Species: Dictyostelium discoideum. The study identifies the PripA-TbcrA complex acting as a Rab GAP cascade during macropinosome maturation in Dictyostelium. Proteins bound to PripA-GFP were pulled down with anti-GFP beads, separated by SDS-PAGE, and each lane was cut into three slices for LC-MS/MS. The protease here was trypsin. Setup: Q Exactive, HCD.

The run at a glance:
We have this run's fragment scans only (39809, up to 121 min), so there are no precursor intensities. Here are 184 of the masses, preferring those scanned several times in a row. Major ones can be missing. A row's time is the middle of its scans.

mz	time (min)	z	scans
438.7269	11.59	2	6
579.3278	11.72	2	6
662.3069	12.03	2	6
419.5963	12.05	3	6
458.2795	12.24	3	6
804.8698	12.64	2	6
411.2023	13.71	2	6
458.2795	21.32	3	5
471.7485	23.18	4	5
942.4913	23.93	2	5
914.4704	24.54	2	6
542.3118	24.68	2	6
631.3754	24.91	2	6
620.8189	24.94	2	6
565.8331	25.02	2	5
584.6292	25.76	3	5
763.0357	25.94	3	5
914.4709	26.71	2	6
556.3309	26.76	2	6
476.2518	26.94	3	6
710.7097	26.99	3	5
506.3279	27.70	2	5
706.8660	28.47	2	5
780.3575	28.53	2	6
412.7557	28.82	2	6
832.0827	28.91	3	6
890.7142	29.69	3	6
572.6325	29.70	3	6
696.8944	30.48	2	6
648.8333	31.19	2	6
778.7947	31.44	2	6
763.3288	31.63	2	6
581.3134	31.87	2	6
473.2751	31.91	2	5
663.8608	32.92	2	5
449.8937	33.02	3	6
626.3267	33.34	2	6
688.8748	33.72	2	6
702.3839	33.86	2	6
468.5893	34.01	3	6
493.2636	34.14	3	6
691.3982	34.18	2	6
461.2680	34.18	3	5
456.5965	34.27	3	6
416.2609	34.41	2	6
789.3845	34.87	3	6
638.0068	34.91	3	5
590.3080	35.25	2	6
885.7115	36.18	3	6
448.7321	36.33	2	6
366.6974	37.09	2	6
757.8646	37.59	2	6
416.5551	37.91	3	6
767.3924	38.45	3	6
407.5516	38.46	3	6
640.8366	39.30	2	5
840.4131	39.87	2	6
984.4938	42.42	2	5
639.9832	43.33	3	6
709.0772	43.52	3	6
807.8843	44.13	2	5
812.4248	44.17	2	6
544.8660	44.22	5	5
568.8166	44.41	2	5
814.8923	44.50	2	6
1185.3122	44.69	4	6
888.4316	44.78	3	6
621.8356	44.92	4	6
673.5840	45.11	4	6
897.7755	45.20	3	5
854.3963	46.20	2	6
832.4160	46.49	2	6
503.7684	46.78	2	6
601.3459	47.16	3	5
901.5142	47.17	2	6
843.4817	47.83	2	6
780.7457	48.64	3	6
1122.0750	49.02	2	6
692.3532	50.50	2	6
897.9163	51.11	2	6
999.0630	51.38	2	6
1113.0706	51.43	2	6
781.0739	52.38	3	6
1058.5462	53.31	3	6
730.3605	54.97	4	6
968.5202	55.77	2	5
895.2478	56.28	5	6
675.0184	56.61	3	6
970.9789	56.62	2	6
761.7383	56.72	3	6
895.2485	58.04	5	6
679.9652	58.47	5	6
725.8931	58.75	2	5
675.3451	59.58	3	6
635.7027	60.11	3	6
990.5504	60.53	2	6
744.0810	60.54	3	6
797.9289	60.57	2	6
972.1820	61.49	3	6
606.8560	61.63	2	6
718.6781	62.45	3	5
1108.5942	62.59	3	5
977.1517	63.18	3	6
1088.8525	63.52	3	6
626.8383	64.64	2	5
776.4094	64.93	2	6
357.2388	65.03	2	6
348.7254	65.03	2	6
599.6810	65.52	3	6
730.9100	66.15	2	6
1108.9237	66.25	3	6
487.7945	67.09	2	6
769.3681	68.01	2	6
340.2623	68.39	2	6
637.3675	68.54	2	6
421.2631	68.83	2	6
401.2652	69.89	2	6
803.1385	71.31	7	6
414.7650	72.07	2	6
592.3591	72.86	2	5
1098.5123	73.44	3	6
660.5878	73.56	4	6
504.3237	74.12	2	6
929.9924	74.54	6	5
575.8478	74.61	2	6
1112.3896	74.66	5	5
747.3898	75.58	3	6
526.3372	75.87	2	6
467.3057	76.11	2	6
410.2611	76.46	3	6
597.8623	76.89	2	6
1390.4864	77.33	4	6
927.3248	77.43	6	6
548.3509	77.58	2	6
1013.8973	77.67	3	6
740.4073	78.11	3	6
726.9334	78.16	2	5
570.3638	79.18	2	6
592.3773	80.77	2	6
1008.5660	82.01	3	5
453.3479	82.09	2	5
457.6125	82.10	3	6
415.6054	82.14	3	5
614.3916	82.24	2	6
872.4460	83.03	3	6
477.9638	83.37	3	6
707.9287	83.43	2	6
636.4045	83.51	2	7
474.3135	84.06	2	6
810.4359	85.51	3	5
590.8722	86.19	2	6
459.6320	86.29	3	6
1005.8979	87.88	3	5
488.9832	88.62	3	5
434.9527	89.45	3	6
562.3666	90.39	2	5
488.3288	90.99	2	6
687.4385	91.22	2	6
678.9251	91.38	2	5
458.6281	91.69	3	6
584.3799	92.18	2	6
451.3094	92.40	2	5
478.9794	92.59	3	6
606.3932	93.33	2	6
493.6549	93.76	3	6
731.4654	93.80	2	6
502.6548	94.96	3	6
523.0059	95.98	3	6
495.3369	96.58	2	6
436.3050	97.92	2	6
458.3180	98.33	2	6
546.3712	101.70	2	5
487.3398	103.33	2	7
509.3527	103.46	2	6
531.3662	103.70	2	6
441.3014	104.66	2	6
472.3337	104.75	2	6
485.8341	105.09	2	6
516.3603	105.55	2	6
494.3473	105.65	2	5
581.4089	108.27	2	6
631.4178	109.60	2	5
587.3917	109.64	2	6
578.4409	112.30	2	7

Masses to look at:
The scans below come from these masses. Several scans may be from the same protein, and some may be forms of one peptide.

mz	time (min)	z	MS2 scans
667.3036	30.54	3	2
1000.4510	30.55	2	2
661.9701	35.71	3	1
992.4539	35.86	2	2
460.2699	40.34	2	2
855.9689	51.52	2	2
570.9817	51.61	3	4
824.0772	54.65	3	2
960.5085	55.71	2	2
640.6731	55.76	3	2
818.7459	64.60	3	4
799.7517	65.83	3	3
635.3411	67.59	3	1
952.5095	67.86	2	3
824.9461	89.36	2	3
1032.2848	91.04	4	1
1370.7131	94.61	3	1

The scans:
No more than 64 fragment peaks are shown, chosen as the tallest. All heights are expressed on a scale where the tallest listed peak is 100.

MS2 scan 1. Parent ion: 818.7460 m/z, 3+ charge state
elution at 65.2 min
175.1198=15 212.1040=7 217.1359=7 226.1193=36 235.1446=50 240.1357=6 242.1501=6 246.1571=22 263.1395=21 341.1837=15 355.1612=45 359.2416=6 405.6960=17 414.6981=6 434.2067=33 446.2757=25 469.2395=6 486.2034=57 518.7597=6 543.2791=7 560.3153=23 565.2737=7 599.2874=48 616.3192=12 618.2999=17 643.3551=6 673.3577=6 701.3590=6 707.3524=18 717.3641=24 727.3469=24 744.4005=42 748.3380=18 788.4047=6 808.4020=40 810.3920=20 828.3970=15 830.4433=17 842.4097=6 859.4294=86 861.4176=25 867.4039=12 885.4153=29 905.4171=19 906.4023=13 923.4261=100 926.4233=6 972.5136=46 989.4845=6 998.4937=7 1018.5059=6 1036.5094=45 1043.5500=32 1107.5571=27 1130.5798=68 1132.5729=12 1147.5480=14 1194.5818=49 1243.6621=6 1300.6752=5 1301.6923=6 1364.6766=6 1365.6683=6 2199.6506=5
Possible identities:
1) VYPQEMIQTGISAIDTM(ox)NSIAR | high, 99%
From: V-type proton ATPase subunit B (vatB, Q76NU1)
Peak labels: 175.1198 -> y1; 246.1571 -> y2; 359.2416 -> y3; 446.2757 -> y4; 560.3153 -> y5; 707.3524 -> y6; 808.4020 -> y7; 923.4261 -> y8; 1036.5094 -> y9; 518.7597 -> y9^2; 1107.5571 -> y10; 1194.5818 -> y11; 1364.6766 -> y13; 263.1395 -> b2; 748.3380 -> b6; 861.4176 -> b7; 989.4845 -> b8; 1147.5480 -> b10; 643.3551 -> y6-CH4SO; 744.4005 -> y7-CH4SO; 859.4294 -> y8-CH4SO; 905.4171 -> y8-H2O; 906.4023 -> y8-NH3; 972.5136 -> y9-CH4SO; 1018.5059 -> y9-H2O; 1043.5500 -> y10-CH4SO; 1130.5798 -> y11-CH4SO; 1243.6621 -> y12-CH4SO; 788.4047 -> y15-H2O^2; 599.2874 -> b5-H2O; 235.1446 -> a2; 226.1193 -> internal-PQ; 242.1501 -> internal-IQ; 355.1612 -> internal-PQE; 486.2034 -> internal-PQEM; 727.3469 -> internal-PQEMIQ; 1365.6683 -> y13 M+1

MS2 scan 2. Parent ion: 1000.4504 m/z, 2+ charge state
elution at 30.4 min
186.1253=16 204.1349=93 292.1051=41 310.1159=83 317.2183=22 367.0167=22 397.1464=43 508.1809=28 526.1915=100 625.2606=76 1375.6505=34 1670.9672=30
Possible identities:
1) GDHSEVSNQM(ox)YANYAIGK | fairly high, 90%
From: V-type proton ATPase subunit B (vatB, Q76NU1)
Peak labels: 204.1349 -> y2; 317.2183 -> y3; 310.1159 -> b3; 397.1464 -> b4; 526.1915 -> b5; 625.2606 -> b6; 186.1253 -> y2-H2O; 292.1051 -> b3-H2O; 508.1809 -> b5-H2O

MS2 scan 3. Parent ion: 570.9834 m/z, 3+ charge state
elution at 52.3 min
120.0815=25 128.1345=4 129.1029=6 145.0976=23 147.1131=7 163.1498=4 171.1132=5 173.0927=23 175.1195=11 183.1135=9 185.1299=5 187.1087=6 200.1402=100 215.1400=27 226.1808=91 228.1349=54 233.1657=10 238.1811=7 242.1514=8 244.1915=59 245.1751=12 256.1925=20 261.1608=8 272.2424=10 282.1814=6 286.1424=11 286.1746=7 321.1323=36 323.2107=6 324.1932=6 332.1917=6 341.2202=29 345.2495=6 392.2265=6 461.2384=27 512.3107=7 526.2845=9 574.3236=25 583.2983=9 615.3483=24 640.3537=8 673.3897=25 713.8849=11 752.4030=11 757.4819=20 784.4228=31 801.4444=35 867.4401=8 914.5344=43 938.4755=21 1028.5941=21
Possible identities:
1) TALFLNLADHPTIER | high, 99%
From: V-type proton ATPase subunit B (vatB, Q76NU1)
Peak labels: 175.1195 -> y1; 615.3483 -> y5; 752.4030 -> y6; 867.4401 -> y7; 938.4755 -> y8; 526.2845 -> y9^2; 583.2983 -> y10^2; 173.0927 -> b2; 286.1746 -> b3; 145.0976 -> a2; 120.0815 -> imm. F
Looks chimeric with: NLLQVIENAK/2 at m/z 571.34, with 147.1131 -> y1; 228.1349 -> b2; 332.1917 -> y3; 341.2202 -> b3; 461.2384 -> y4; 574.3236 -> y5; 673.3897 -> y6; 801.4444 -> y7; 914.5344 -> y8

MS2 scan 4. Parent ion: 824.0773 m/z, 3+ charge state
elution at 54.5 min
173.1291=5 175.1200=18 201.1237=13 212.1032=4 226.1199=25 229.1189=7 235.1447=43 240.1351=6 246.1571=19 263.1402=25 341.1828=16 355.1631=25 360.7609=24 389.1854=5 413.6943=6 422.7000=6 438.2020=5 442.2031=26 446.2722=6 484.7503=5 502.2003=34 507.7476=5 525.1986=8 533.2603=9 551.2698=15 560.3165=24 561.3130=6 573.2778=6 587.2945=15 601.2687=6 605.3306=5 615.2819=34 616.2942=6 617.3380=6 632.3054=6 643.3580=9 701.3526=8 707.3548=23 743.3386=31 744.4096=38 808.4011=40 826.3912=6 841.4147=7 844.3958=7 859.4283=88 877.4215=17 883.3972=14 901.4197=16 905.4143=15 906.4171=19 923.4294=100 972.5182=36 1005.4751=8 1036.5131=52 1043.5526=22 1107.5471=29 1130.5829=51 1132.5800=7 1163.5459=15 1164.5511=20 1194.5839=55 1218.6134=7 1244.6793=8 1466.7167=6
Compared with scan 1, the neutral mass is about 15.99 Da heavier. The peaks in common include scan 1's y4, y5, y6, y7, y8, y9, y10 and y11. Shifted by that mass: that scan's b7 to 877.4215, b8 to 1005.4751, b10 to 1163.5459.
Possible identities:
1) VYPQEM(ox)IQTGISAIDTM(ox)NSIAR | high, 99%
From: V-type proton ATPase subunit B (vatB, Q76NU1)
Peak labels: 175.1200 -> y1; 246.1571 -> y2; 446.2722 -> y4; 560.3165 -> y5; 707.3548 -> y6; 808.4011 -> y7; 923.4294 -> y8; 1036.5131 -> y9; 1107.5471 -> y10; 1194.5839 -> y11; 263.1402 -> b2; 877.4215 -> b7; 1005.4751 -> b8; 1163.5459 -> b10; 643.3580 -> y6-CH4SO; 859.4283 -> y8-CH4SO; 905.4143 -> y8-H2O; 972.5182 -> y9-CH4SO; 1043.5526 -> y10-CH4SO; 1130.5829 -> y11-CH4SO; 235.1447 -> a2; 355.1631 -> internal-PQE; 389.1854 -> internal-YPQ; 502.2003 -> internal-PQEM(ox); 615.2819 -> internal-PQEM(ox)I; 743.3386 -> internal-PQEM(ox)IQ; 1164.5511 -> b10 M+1

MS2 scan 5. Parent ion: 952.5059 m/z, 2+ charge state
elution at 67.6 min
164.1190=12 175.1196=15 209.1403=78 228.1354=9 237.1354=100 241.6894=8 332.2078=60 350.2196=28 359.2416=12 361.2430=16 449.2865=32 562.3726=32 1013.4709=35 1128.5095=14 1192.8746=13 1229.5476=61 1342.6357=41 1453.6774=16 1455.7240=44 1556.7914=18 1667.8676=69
Possible identities:
1) HVLVLLTDMSSYADALR | high, 99%
From: V-type proton ATPase subunit B (vatB, Q76NU1)
Peak labels: 175.1196 -> y1; 359.2416 -> y3; 1013.4709 -> y9; 1128.5095 -> y10; 1229.5476 -> y11; 1342.6357 -> y12; 1455.7240 -> y13; 1667.8676 -> y15; 237.1354 -> b2; 350.2196 -> b3; 449.2865 -> b4; 562.3726 -> b5; 332.2078 -> b3-H2O; 209.1403 -> a2

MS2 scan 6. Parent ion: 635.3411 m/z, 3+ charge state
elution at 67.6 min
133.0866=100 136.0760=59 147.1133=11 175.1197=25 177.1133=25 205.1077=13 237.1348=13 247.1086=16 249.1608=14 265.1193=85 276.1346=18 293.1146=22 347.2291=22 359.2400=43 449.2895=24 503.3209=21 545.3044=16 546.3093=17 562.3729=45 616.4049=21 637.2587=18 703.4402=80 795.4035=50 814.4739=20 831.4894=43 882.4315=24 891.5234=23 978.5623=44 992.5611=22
The same neutral mass as scan 5, at another charge and at about the same time. Shared peaks include that scan's b2, b4, b5, y1 and y3.
Possible identities:
1) HVLVLLTDMSSYADALR | high, 99%
From: V-type proton ATPase subunit B (vatB, Q76NU1)
Peak labels: 175.1197 -> y1; 359.2400 -> y3; 545.3044 -> y5; 795.4035 -> y7; 882.4315 -> y8; 237.1348 -> b2; 449.2895 -> b4; 562.3729 -> b5; 891.5234 -> b8; 136.0760 -> imm. Y

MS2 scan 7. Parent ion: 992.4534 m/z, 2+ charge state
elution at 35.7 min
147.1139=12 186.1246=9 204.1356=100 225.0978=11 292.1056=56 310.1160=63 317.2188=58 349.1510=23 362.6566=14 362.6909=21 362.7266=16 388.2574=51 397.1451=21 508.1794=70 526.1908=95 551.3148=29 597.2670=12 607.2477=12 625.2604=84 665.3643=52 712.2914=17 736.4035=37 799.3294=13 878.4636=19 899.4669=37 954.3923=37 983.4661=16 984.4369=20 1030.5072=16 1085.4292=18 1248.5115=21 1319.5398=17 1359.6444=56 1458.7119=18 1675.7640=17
Compared with scan 2, this peptide measures about 15.99 Da lighter. The peaks in common include scan 2's b3, b4, b5, b6, y2 and y3.
Possible identities:
1) GDHSEVSNQMYANYAIGK | high, 99%
From: V-type proton ATPase subunit B (vatB, Q76NU1)
Peak labels: 147.1139 -> y1; 204.1356 -> y2; 317.2188 -> y3; 388.2574 -> y4; 551.3148 -> y5; 665.3643 -> y6; 736.4035 -> y7; 899.4669 -> y8; 1030.5072 -> y9; 1359.6444 -> y12; 1458.7119 -> y13; 310.1160 -> b3; 397.1451 -> b4; 526.1908 -> b5; 625.2604 -> b6; 712.2914 -> b7; 954.3923 -> b9; 1085.4292 -> b10; 1248.5115 -> b11; 1319.5398 -> b12; 186.1246 -> y2-H2O; 292.1056 -> b3-H2O; 508.1794 -> b5-H2O; 607.2477 -> b6-H2O; 597.2670 -> a6; 225.0978 -> internal-HS; 349.1510 -> internal-YAN

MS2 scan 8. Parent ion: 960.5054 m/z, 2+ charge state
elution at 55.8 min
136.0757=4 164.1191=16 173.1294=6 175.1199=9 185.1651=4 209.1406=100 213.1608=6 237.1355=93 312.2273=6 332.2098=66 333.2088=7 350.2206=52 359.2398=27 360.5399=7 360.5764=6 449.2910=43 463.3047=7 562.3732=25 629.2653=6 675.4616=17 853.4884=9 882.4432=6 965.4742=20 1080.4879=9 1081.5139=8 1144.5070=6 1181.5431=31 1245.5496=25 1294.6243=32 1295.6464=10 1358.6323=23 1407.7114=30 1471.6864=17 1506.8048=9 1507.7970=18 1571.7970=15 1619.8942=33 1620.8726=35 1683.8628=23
Against scan 6, this peptide measures about 15.99 Da heavier. The peaks in common include scan 6's b2, b4, b5, y1, y3 and y8.
Possible identities:
1) HVLVLLTDM(ox)SSYADALR | high, 99%
From: V-type proton ATPase subunit B (vatB, Q76NU1)
Peak labels: 175.1199 -> y1; 359.2398 -> y3; 882.4432 -> y8; 1144.5070 -> y10; 1245.5496 -> y11; 1358.6323 -> y12; 1683.8628 -> y15; 237.1355 -> b2; 350.2206 -> b3; 449.2910 -> b4; 562.3732 -> b5; 675.4616 -> b6; 965.4742 -> y9-CH4SO; 1181.5431 -> y11-CH4SO; 1407.7114 -> y13-CH4SO; 332.2098 -> b3-H2O; 209.1406 -> a2; 185.1651 -> internal-VL-CO; 213.1608 -> internal-VL; 312.2273 -> internal-VLV; 136.0757 -> imm. Y

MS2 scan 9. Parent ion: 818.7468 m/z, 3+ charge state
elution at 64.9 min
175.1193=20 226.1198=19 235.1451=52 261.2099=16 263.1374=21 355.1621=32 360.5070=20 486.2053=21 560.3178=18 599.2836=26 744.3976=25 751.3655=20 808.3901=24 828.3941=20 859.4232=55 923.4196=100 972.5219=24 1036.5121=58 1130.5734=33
Same precursor as scan 1 and at about the same time. Recurring here: that scan's b2, y1, y5, y7, y8 and y9.
Possible identities:
1) VYPQEMIQTGISAIDTM(ox)NSIAR | fairly high, 90%
From: V-type proton ATPase subunit B (vatB, Q76NU1)
Peak labels: 175.1193 -> y1; 560.3178 -> y5; 808.3901 -> y7; 923.4196 -> y8; 1036.5121 -> y9; 263.1374 -> b2; 744.3976 -> y7-CH4SO; 859.4232 -> y8-CH4SO; 1130.5734 -> y11-CH4SO; 599.2836 -> b5-H2O; 235.1451 -> a2; 226.1198 -> internal-PQ; 355.1621 -> internal-PQE

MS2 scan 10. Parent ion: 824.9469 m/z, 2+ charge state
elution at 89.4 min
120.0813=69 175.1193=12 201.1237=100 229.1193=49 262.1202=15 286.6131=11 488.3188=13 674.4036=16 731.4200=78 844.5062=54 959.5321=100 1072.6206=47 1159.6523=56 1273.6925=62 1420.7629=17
Possible identities:
1) DIFNSLDLGWSLLR | high, 99%
From: V-type proton ATPase subunit B (vatB, Q76NU1)
Peak labels: 175.1193 -> y1; 488.3188 -> y4; 674.4036 -> y5; 731.4200 -> y6; 844.5062 -> y7; 959.5321 -> y8; 1072.6206 -> y9; 1159.6523 -> y10; 1273.6925 -> y11; 1420.7629 -> y12; 229.1193 -> b2; 201.1237 -> a2; 262.1202 -> internal-FN; 120.0813 -> imm. F

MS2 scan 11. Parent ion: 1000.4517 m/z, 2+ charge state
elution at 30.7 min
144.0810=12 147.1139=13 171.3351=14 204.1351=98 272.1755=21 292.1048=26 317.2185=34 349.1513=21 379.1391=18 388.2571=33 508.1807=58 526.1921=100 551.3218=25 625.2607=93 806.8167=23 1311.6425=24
Same precursor as scan 2 and at about the same time. Recurring here: scan 2's b5, b6, y2 and y3.
Possible identities:
1) GDHSEVSNQM(ox)YANYAIGK | fairly high, 90%
From: V-type proton ATPase subunit B (vatB, Q76NU1)
Peak labels: 147.1139 -> y1; 204.1351 -> y2; 317.2185 -> y3; 388.2571 -> y4; 551.3218 -> y5; 526.1921 -> b5; 625.2607 -> b6; 806.8167 -> b14^2; 1311.6425 -> y12-CH4SO; 292.1048 -> b3-H2O; 379.1391 -> b4-H2O; 508.1807 -> b5-H2O; 349.1513 -> internal-YAN

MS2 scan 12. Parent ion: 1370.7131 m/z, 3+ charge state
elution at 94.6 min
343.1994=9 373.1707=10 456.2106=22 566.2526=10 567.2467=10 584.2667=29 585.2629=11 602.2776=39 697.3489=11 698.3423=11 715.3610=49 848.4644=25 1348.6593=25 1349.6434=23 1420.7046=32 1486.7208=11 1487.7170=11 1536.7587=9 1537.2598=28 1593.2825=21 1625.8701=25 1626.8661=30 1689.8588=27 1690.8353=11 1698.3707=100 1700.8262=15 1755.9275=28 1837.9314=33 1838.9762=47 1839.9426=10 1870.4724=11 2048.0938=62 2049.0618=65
Possible identities:
1) N(deam)GSITQIPILTMPNDDITHPIPDLTGYITEGQIFIDR | fairly high, 85%
2) anything else | very low, 15%
From: V-type proton ATPase subunit B (vatB, Q76NU1)
Peak labels: 848.4644 -> y7; 1625.8701 -> y14; 1837.9314 -> y16; 2048.0938 -> y18; 1420.7046 -> y25^2; 1536.7587 -> y27^2; 1593.2825 -> y28^2; 1698.3707 -> y30^2; 373.1707 -> b4; 602.2776 -> b6; 715.3610 -> b7; 1689.8588 -> y30-NH3^2; 456.2106 -> b5-H2O; 584.2667 -> b6-H2O; 697.3489 -> b7-H2O; 698.3423 -> b7-NH3; 343.1994 -> internal-ITQ; 1537.2598 -> y27^2 M+1; 1626.8661 -> y14 M+1

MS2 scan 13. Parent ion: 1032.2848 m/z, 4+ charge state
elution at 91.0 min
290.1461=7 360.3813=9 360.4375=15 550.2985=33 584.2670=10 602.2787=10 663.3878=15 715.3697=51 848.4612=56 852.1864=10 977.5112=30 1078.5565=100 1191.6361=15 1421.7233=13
Relative to scan 12, the neutral mass is about 15.99 Da heavier. Shared peaks include scan 12's b6, b7 and y7.
Possible identities:
1) N(deam)GSITQIPILTM(ox)PNDDITHPIPDLTGYITEGQIFIDR | fairly high, 90%
From: V-type proton ATPase subunit B (vatB, Q76NU1)
Peak labels: 290.1461 -> y2; 550.2985 -> y4; 663.3878 -> y5; 848.4612 -> y7; 977.5112 -> y8; 1078.5565 -> y9; 1191.6361 -> y10; 602.2787 -> b6; 715.3697 -> b7; 584.2670 -> b6-H2O

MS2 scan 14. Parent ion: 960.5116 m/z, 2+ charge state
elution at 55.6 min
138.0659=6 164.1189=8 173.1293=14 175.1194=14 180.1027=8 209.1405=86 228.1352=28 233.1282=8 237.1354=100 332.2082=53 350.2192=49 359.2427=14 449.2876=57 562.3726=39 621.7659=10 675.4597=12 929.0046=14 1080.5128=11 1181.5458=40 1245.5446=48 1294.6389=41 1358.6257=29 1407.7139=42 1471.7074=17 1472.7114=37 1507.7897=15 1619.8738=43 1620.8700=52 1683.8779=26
Same precursor as scan 8 and at about the same time. Shared peaks include that scan's b4, b5, b6, y1, y3, y11, y12 and y15.
Possible identities:
1) HVLVLLTDM(ox)SSYADALR | fairly high, 90%
From: V-type proton ATPase subunit B (vatB, Q76NU1)
Peak labels: 175.1194 -> y1; 359.2427 -> y3; 1245.5446 -> y11; 1358.6257 -> y12; 1471.7074 -> y13; 1683.8779 -> y15; 237.1354 -> b2; 350.2192 -> b3; 449.2876 -> b4; 562.3726 -> b5; 675.4597 -> b6; 1181.5458 -> y11-CH4SO; 1294.6389 -> y12-CH4SO; 1407.7139 -> y13-CH4SO; 1619.8738 -> y15-CH4SO; 332.2082 -> b3-H2O; 209.1405 -> a2; 1620.8700 -> y15-CH4SO M+1

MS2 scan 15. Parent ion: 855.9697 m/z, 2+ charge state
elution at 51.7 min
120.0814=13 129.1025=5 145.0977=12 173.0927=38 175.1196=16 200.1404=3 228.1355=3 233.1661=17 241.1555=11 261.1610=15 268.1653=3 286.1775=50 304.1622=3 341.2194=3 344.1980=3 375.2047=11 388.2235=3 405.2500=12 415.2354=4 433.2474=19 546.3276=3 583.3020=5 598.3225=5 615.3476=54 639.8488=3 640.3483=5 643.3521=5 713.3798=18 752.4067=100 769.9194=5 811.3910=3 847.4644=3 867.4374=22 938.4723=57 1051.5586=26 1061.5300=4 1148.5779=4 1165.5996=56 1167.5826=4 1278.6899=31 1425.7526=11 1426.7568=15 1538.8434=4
Same neutral mass as scan 3, in a different charge state. The peaks in common include scan 3's b2, b3, y1, y5, y6, y7, y8 and y10^2.
Possible identities:
1) TALFLNLADHPTIER | high, 99%
From: V-type proton ATPase subunit B (vatB, Q76NU1)
Peak labels: 175.1196 -> y1; 304.1622 -> y2; 615.3476 -> y5; 752.4067 -> y6; 867.4374 -> y7; 938.4723 -> y8; 1051.5586 -> y9; 1165.5996 -> y10; 583.3020 -> y10^2; 1278.6899 -> y11; 639.8488 -> y11^2; 1425.7526 -> y12; 713.3798 -> y12^2; 1538.8434 -> y13; 769.9194 -> y13^2; 173.0927 -> b2; 286.1775 -> b3; 433.2474 -> b4; 546.3276 -> b5; 598.3225 -> y5-NH3; 1148.5779 -> y10-NH3; 268.1653 -> b3-H2O; 415.2354 -> b4-H2O; 643.3521 -> b6-NH3; 145.0977 -> a2; 405.2500 -> a4; 200.1404 -> internal-LN-CO; 228.1355 -> internal-LN; 233.1661 -> internal-LF-CO; 261.1610 -> internal-LF; 341.2194 -> internal-LNL; 375.2047 -> internal-FLN; 120.0814 -> imm. F; 1426.7568 -> y12 M+1

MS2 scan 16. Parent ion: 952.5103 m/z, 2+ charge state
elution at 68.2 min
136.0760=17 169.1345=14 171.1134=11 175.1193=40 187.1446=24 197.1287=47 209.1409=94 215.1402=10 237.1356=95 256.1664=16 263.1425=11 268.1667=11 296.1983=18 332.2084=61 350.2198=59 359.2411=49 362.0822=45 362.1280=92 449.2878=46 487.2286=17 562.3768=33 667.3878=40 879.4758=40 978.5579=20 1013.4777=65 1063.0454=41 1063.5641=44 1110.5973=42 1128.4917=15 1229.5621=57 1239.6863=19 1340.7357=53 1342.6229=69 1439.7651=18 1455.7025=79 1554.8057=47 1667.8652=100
The same neutral mass as scan 6, in a different charge state. Recurring here: that scan's b2, b4, b5, y1 and y3.
Possible identities:
1) HVLVLLTDMSSYADALR | high, 99%
From: V-type proton ATPase subunit B (vatB, Q76NU1)
Peak labels: 175.1193 -> y1; 359.2411 -> y3; 1013.4777 -> y9; 1128.4917 -> y10; 1229.5621 -> y11; 1342.6229 -> y12; 1455.7025 -> y13; 1554.8057 -> y14; 1667.8652 -> y15; 237.1356 -> b2; 350.2198 -> b3; 449.2878 -> b4; 562.3768 -> b5; 332.2084 -> b3-H2O; 209.1409 -> a2; 187.1446 -> internal-LT-CO; 197.1287 -> internal-LT-H2O; 215.1402 -> internal-LT; 136.0760 -> imm. Y

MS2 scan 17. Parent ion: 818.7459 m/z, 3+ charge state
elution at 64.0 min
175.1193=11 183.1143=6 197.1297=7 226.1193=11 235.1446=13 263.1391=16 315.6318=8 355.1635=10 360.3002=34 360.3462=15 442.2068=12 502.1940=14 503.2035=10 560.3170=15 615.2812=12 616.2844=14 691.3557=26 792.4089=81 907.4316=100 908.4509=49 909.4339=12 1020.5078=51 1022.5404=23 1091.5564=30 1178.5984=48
The same precursor as scan 1. A modification may sit on another residue here, which would move the fragments between the two sites. Shared peaks include that scan's b2, y1 and y5.
Possible identities:
1) VYPQEM(ox)IQTGISAIDTMNSIAR | fairly high, 90%
From: V-type proton ATPase subunit B (vatB, Q76NU1)
Peak labels: 175.1193 -> y1; 560.3170 -> y5; 691.3557 -> y6; 792.4089 -> y7; 907.4316 -> y8; 1020.5078 -> y9; 1091.5564 -> y10; 1178.5984 -> y11; 263.1391 -> b2; 235.1446 -> a2; 226.1193 -> internal-PQ; 355.1635 -> internal-PQE; 502.1940 -> internal-PQEM(ox); 615.2812 -> internal-PQEM(ox)I

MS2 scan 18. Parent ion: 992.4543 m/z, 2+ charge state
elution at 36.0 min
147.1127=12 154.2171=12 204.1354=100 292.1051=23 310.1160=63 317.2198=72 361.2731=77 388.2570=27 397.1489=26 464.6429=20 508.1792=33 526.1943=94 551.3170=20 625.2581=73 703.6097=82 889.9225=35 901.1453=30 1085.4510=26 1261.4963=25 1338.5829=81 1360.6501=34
The same precursor as scan 7 and at about the same time. Recurring here: that scan's b5, b6, b10, y1, y2, y3, y4 and y5.
Possible identities:
1) GDHSEVSNQMYANYAIGK | high, 99%
From: V-type proton ATPase subunit B (vatB, Q76NU1)
Peak labels: 147.1127 -> y1; 204.1354 -> y2; 317.2198 -> y3; 388.2570 -> y4; 551.3170 -> y5; 310.1160 -> b3; 397.1489 -> b4; 526.1943 -> b5; 625.2581 -> b6; 1085.4510 -> b10; 292.1051 -> b3-H2O; 508.1792 -> b5-H2O

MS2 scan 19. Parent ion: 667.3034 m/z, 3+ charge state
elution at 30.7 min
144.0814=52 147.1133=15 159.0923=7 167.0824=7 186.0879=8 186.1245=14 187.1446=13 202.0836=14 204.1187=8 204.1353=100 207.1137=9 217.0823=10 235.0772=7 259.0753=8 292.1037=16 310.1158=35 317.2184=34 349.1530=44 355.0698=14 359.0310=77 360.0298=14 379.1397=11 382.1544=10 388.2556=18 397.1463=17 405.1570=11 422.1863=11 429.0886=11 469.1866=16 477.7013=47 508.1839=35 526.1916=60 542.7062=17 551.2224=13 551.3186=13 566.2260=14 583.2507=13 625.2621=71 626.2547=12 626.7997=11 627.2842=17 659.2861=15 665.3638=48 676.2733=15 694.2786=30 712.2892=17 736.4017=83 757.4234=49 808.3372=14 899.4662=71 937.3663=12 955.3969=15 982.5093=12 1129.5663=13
Same neutral mass as scan 11, at another charge and at about the same time. Recurring here: that scan's b5, b6, y1, y2, y3, y4 and y5.
Possible identities:
1) GDHSEVSNQM(ox)YANYAIGK | high, 99%
From: V-type proton ATPase subunit B (vatB, Q76NU1)
Peak labels: 147.1133 -> y1; 204.1353 -> y2; 317.2184 -> y3; 388.2556 -> y4; 551.3186 -> y5; 665.3638 -> y6; 736.4017 -> y7; 899.4662 -> y8; 310.1158 -> b3; 397.1463 -> b4; 526.1916 -> b5; 625.2621 -> b6; 712.2892 -> b7; 477.7013 -> b9^2; 551.2224 -> b10^2; 186.1245 -> y2-H2O; 982.5093 -> y9-CH4SO; 292.1037 -> b3-H2O; 379.1397 -> b4-H2O; 508.1839 -> b5-H2O; 694.2786 -> b7-H2O; 405.1570 -> b8-NH3^2; 937.3663 -> b9-NH3; 469.1866 -> b9-NH3^2; 542.7062 -> b10-NH3^2; 186.0879 -> internal-AN; 202.0836 -> internal-SN; 217.0823 -> internal-SE; 349.1530 -> internal-YAN

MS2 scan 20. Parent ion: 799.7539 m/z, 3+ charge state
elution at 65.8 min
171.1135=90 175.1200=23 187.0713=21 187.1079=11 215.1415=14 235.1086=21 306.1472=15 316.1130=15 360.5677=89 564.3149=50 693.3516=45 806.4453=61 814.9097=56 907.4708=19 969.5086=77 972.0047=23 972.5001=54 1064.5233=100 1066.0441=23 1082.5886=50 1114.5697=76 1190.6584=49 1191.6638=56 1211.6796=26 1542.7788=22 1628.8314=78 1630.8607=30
Possible identities:
1) AVVGEEALSSEDKLYLEFLER | fairly high, 90%
From: V-type proton ATPase subunit B (vatB, Q76NU1)
Peak labels: 175.1200 -> y1; 564.3149 -> y4; 693.3516 -> y5; 806.4453 -> y6; 969.5086 -> y7; 1082.5886 -> y8; 1628.8314 -> y13; 814.9097 -> y13^2; 1064.5233 -> y18^2; 171.1135 -> b2; 187.0713 -> internal-GE; 316.1130 -> internal-GEE

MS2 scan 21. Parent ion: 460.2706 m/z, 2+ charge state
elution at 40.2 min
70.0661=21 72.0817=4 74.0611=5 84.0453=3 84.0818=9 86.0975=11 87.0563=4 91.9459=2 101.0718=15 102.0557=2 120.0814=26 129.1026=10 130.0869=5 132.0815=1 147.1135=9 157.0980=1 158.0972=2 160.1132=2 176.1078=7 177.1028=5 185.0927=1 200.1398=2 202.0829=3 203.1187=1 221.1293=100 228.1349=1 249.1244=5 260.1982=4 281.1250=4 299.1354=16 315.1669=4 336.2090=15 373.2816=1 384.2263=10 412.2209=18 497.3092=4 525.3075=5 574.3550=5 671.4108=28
Possible identities:
1) TFPSNLLK | fairly high, 85%
2) anything else | very low, 15%
From: V-type proton ATPase subunit B (vatB, Q76NU1)
Peak labels: 147.1135 -> y1; 260.1982 -> y2; 373.2816 -> y3; 574.3550 -> y5; 671.4108 -> y6; 336.2090 -> y6^2; 249.1244 -> b2; 129.1026 -> y1-H2O; 130.0869 -> y1-NH3; 74.0611 -> a1; 221.1293 -> a2; 157.0980 -> internal-PS-CO; 185.0927 -> internal-PS; 200.1398 -> internal-NL-CO; 202.0829 -> internal-SN; 228.1349 -> internal-NL; 281.1250 -> internal-PSN-H2O; 299.1354 -> internal-PSN; 315.1669 -> internal-SNL; 412.2209 -> internal-PSNL; 525.3075 -> internal-PSNLL; 70.0661 -> imm. P; 84.0818 -> imm. K-NH3; 86.0975 -> imm. L/I; 87.0563 -> imm. N; 120.0814 -> imm. F

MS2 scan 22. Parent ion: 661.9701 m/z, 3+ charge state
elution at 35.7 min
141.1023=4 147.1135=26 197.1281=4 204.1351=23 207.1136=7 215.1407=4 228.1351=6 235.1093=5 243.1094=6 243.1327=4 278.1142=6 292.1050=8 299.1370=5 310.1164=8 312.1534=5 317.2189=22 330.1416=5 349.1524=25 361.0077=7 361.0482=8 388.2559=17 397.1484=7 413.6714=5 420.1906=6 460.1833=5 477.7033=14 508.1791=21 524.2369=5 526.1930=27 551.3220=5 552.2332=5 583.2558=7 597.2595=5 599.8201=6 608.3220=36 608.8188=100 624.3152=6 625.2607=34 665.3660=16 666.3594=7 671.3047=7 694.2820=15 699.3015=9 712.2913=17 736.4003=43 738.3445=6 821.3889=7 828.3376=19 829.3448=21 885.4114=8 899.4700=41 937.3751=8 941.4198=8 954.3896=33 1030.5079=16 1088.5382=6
The same neutral mass as scan 7, at another charge and at about the same time. The peaks in common include that scan's y2, y3, y4, y5, y6, y7, y8 and y9.
Possible identities:
1) GDHSEVSNQMYANYAIGK | high, 99%
From: V-type proton ATPase subunit B (vatB, Q76NU1)
Peak labels: 147.1135 -> y1; 204.1351 -> y2; 317.2189 -> y3; 388.2559 -> y4; 551.3220 -> y5; 665.3660 -> y6; 736.4003 -> y7; 899.4700 -> y8; 1030.5079 -> y9; 310.1164 -> b3; 397.1484 -> b4; 526.1930 -> b5; 625.2607 -> b6; 712.2913 -> b7; 413.6714 -> b8^2; 954.3896 -> b9; 477.7033 -> b9^2; 292.1050 -> b3-H2O; 508.1791 -> b5-H2O; 694.2820 -> b7-H2O; 937.3751 -> b9-NH3; 207.1136 -> internal-YA-CO; 235.1093 -> internal-YA; 243.1094 -> internal-NQ; 278.1142 -> internal-NY; 330.1416 -> internal-SNQ; 349.1524 -> internal-YAN; 420.1906 -> internal-ANYA

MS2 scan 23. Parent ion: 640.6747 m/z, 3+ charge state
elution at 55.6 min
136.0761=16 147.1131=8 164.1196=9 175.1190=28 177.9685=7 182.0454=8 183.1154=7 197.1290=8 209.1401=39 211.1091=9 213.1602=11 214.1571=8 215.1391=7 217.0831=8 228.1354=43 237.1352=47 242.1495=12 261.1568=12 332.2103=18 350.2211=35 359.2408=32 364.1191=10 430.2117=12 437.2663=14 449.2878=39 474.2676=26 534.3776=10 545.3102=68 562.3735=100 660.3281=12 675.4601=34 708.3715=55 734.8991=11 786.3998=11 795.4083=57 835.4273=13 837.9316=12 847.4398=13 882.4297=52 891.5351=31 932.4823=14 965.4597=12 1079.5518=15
Same neutral mass as scan 8, at another charge and at about the same time. Shared peaks include that scan's b2, b3, b4, b5, b6, y1, y3 and y8.
Possible identities:
1) HVLVLLTDM(ox)SSYADALR | high, 99%
From: V-type proton ATPase subunit B (vatB, Q76NU1)
Peak labels: 175.1190 -> y1; 359.2408 -> y3; 474.2676 -> y4; 545.3102 -> y5; 708.3715 -> y6; 795.4083 -> y7; 882.4297 -> y8; 237.1352 -> b2; 350.2211 -> b3; 449.2878 -> b4; 562.3735 -> b5; 675.4601 -> b6; 891.5351 -> b8; 332.2103 -> b3-H2O; 437.2663 -> b8-H2O^2; 209.1401 -> a2; 534.3776 -> a5; 197.1290 -> internal-LT-H2O; 213.1602 -> internal-VL; 215.1391 -> internal-LT; 217.0831 -> internal-TD; 364.1191 -> internal-TDM(ox); 136.0761 -> imm. Y

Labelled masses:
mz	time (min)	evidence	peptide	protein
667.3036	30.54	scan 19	GDHSEVSNQM(ox)YANYAIGK	vatB
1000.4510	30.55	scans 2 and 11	GDHSEVSNQM(ox)YANYAIGK	vatB
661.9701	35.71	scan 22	GDHSEVSNQMYANYAIGK	vatB
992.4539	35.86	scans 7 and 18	GDHSEVSNQMYANYAIGK	vatB
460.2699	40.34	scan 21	TFPSNLLK	vatB
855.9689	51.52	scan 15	TALFLNLADHPTIER	vatB
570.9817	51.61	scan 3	TALFLNLADHPTIER	vatB
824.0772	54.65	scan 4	VYPQEM(ox)IQTGISAIDTM(ox)NSIAR	vatB
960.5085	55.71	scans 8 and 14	HVLVLLTDM(ox)SSYADALR	vatB
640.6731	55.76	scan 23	HVLVLLTDM(ox)SSYADALR	vatB
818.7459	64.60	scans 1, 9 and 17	VYPQEMIQTGISAIDTM(ox)NSIAR	vatB
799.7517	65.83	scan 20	AVVGEEALSSEDKLYLEFLER	vatB
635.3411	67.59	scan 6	HVLVLLTDMSSYADALR	vatB
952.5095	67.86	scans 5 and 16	HVLVLLTDMSSYADALR	vatB
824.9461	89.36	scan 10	DIFNSLDLGWSLLR	vatB
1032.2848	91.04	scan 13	N(deam)GSITQIPILTM(ox)PNDDITHPIPDLTGYITEGQIFIDR	vatB
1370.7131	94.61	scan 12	N(deam)GSITQIPILTMPNDDITHPIPDLTGYITEGQIFIDR	vatB

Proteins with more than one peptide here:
- Scans 1, 2, 3, 4, 5, 6, 7, 8, 9, 10, 11, 12, 13, 14, 15, 16, 17, 18, 19, 20, 21, 22 and 23: 8 peptides of V-type proton ATPase subunit B (vatB, Q76NU1). These scans cover residues 140-161, 234-248, 269-285, 322-358, 390-407, 414-434 and 449-470 of its 493 residues.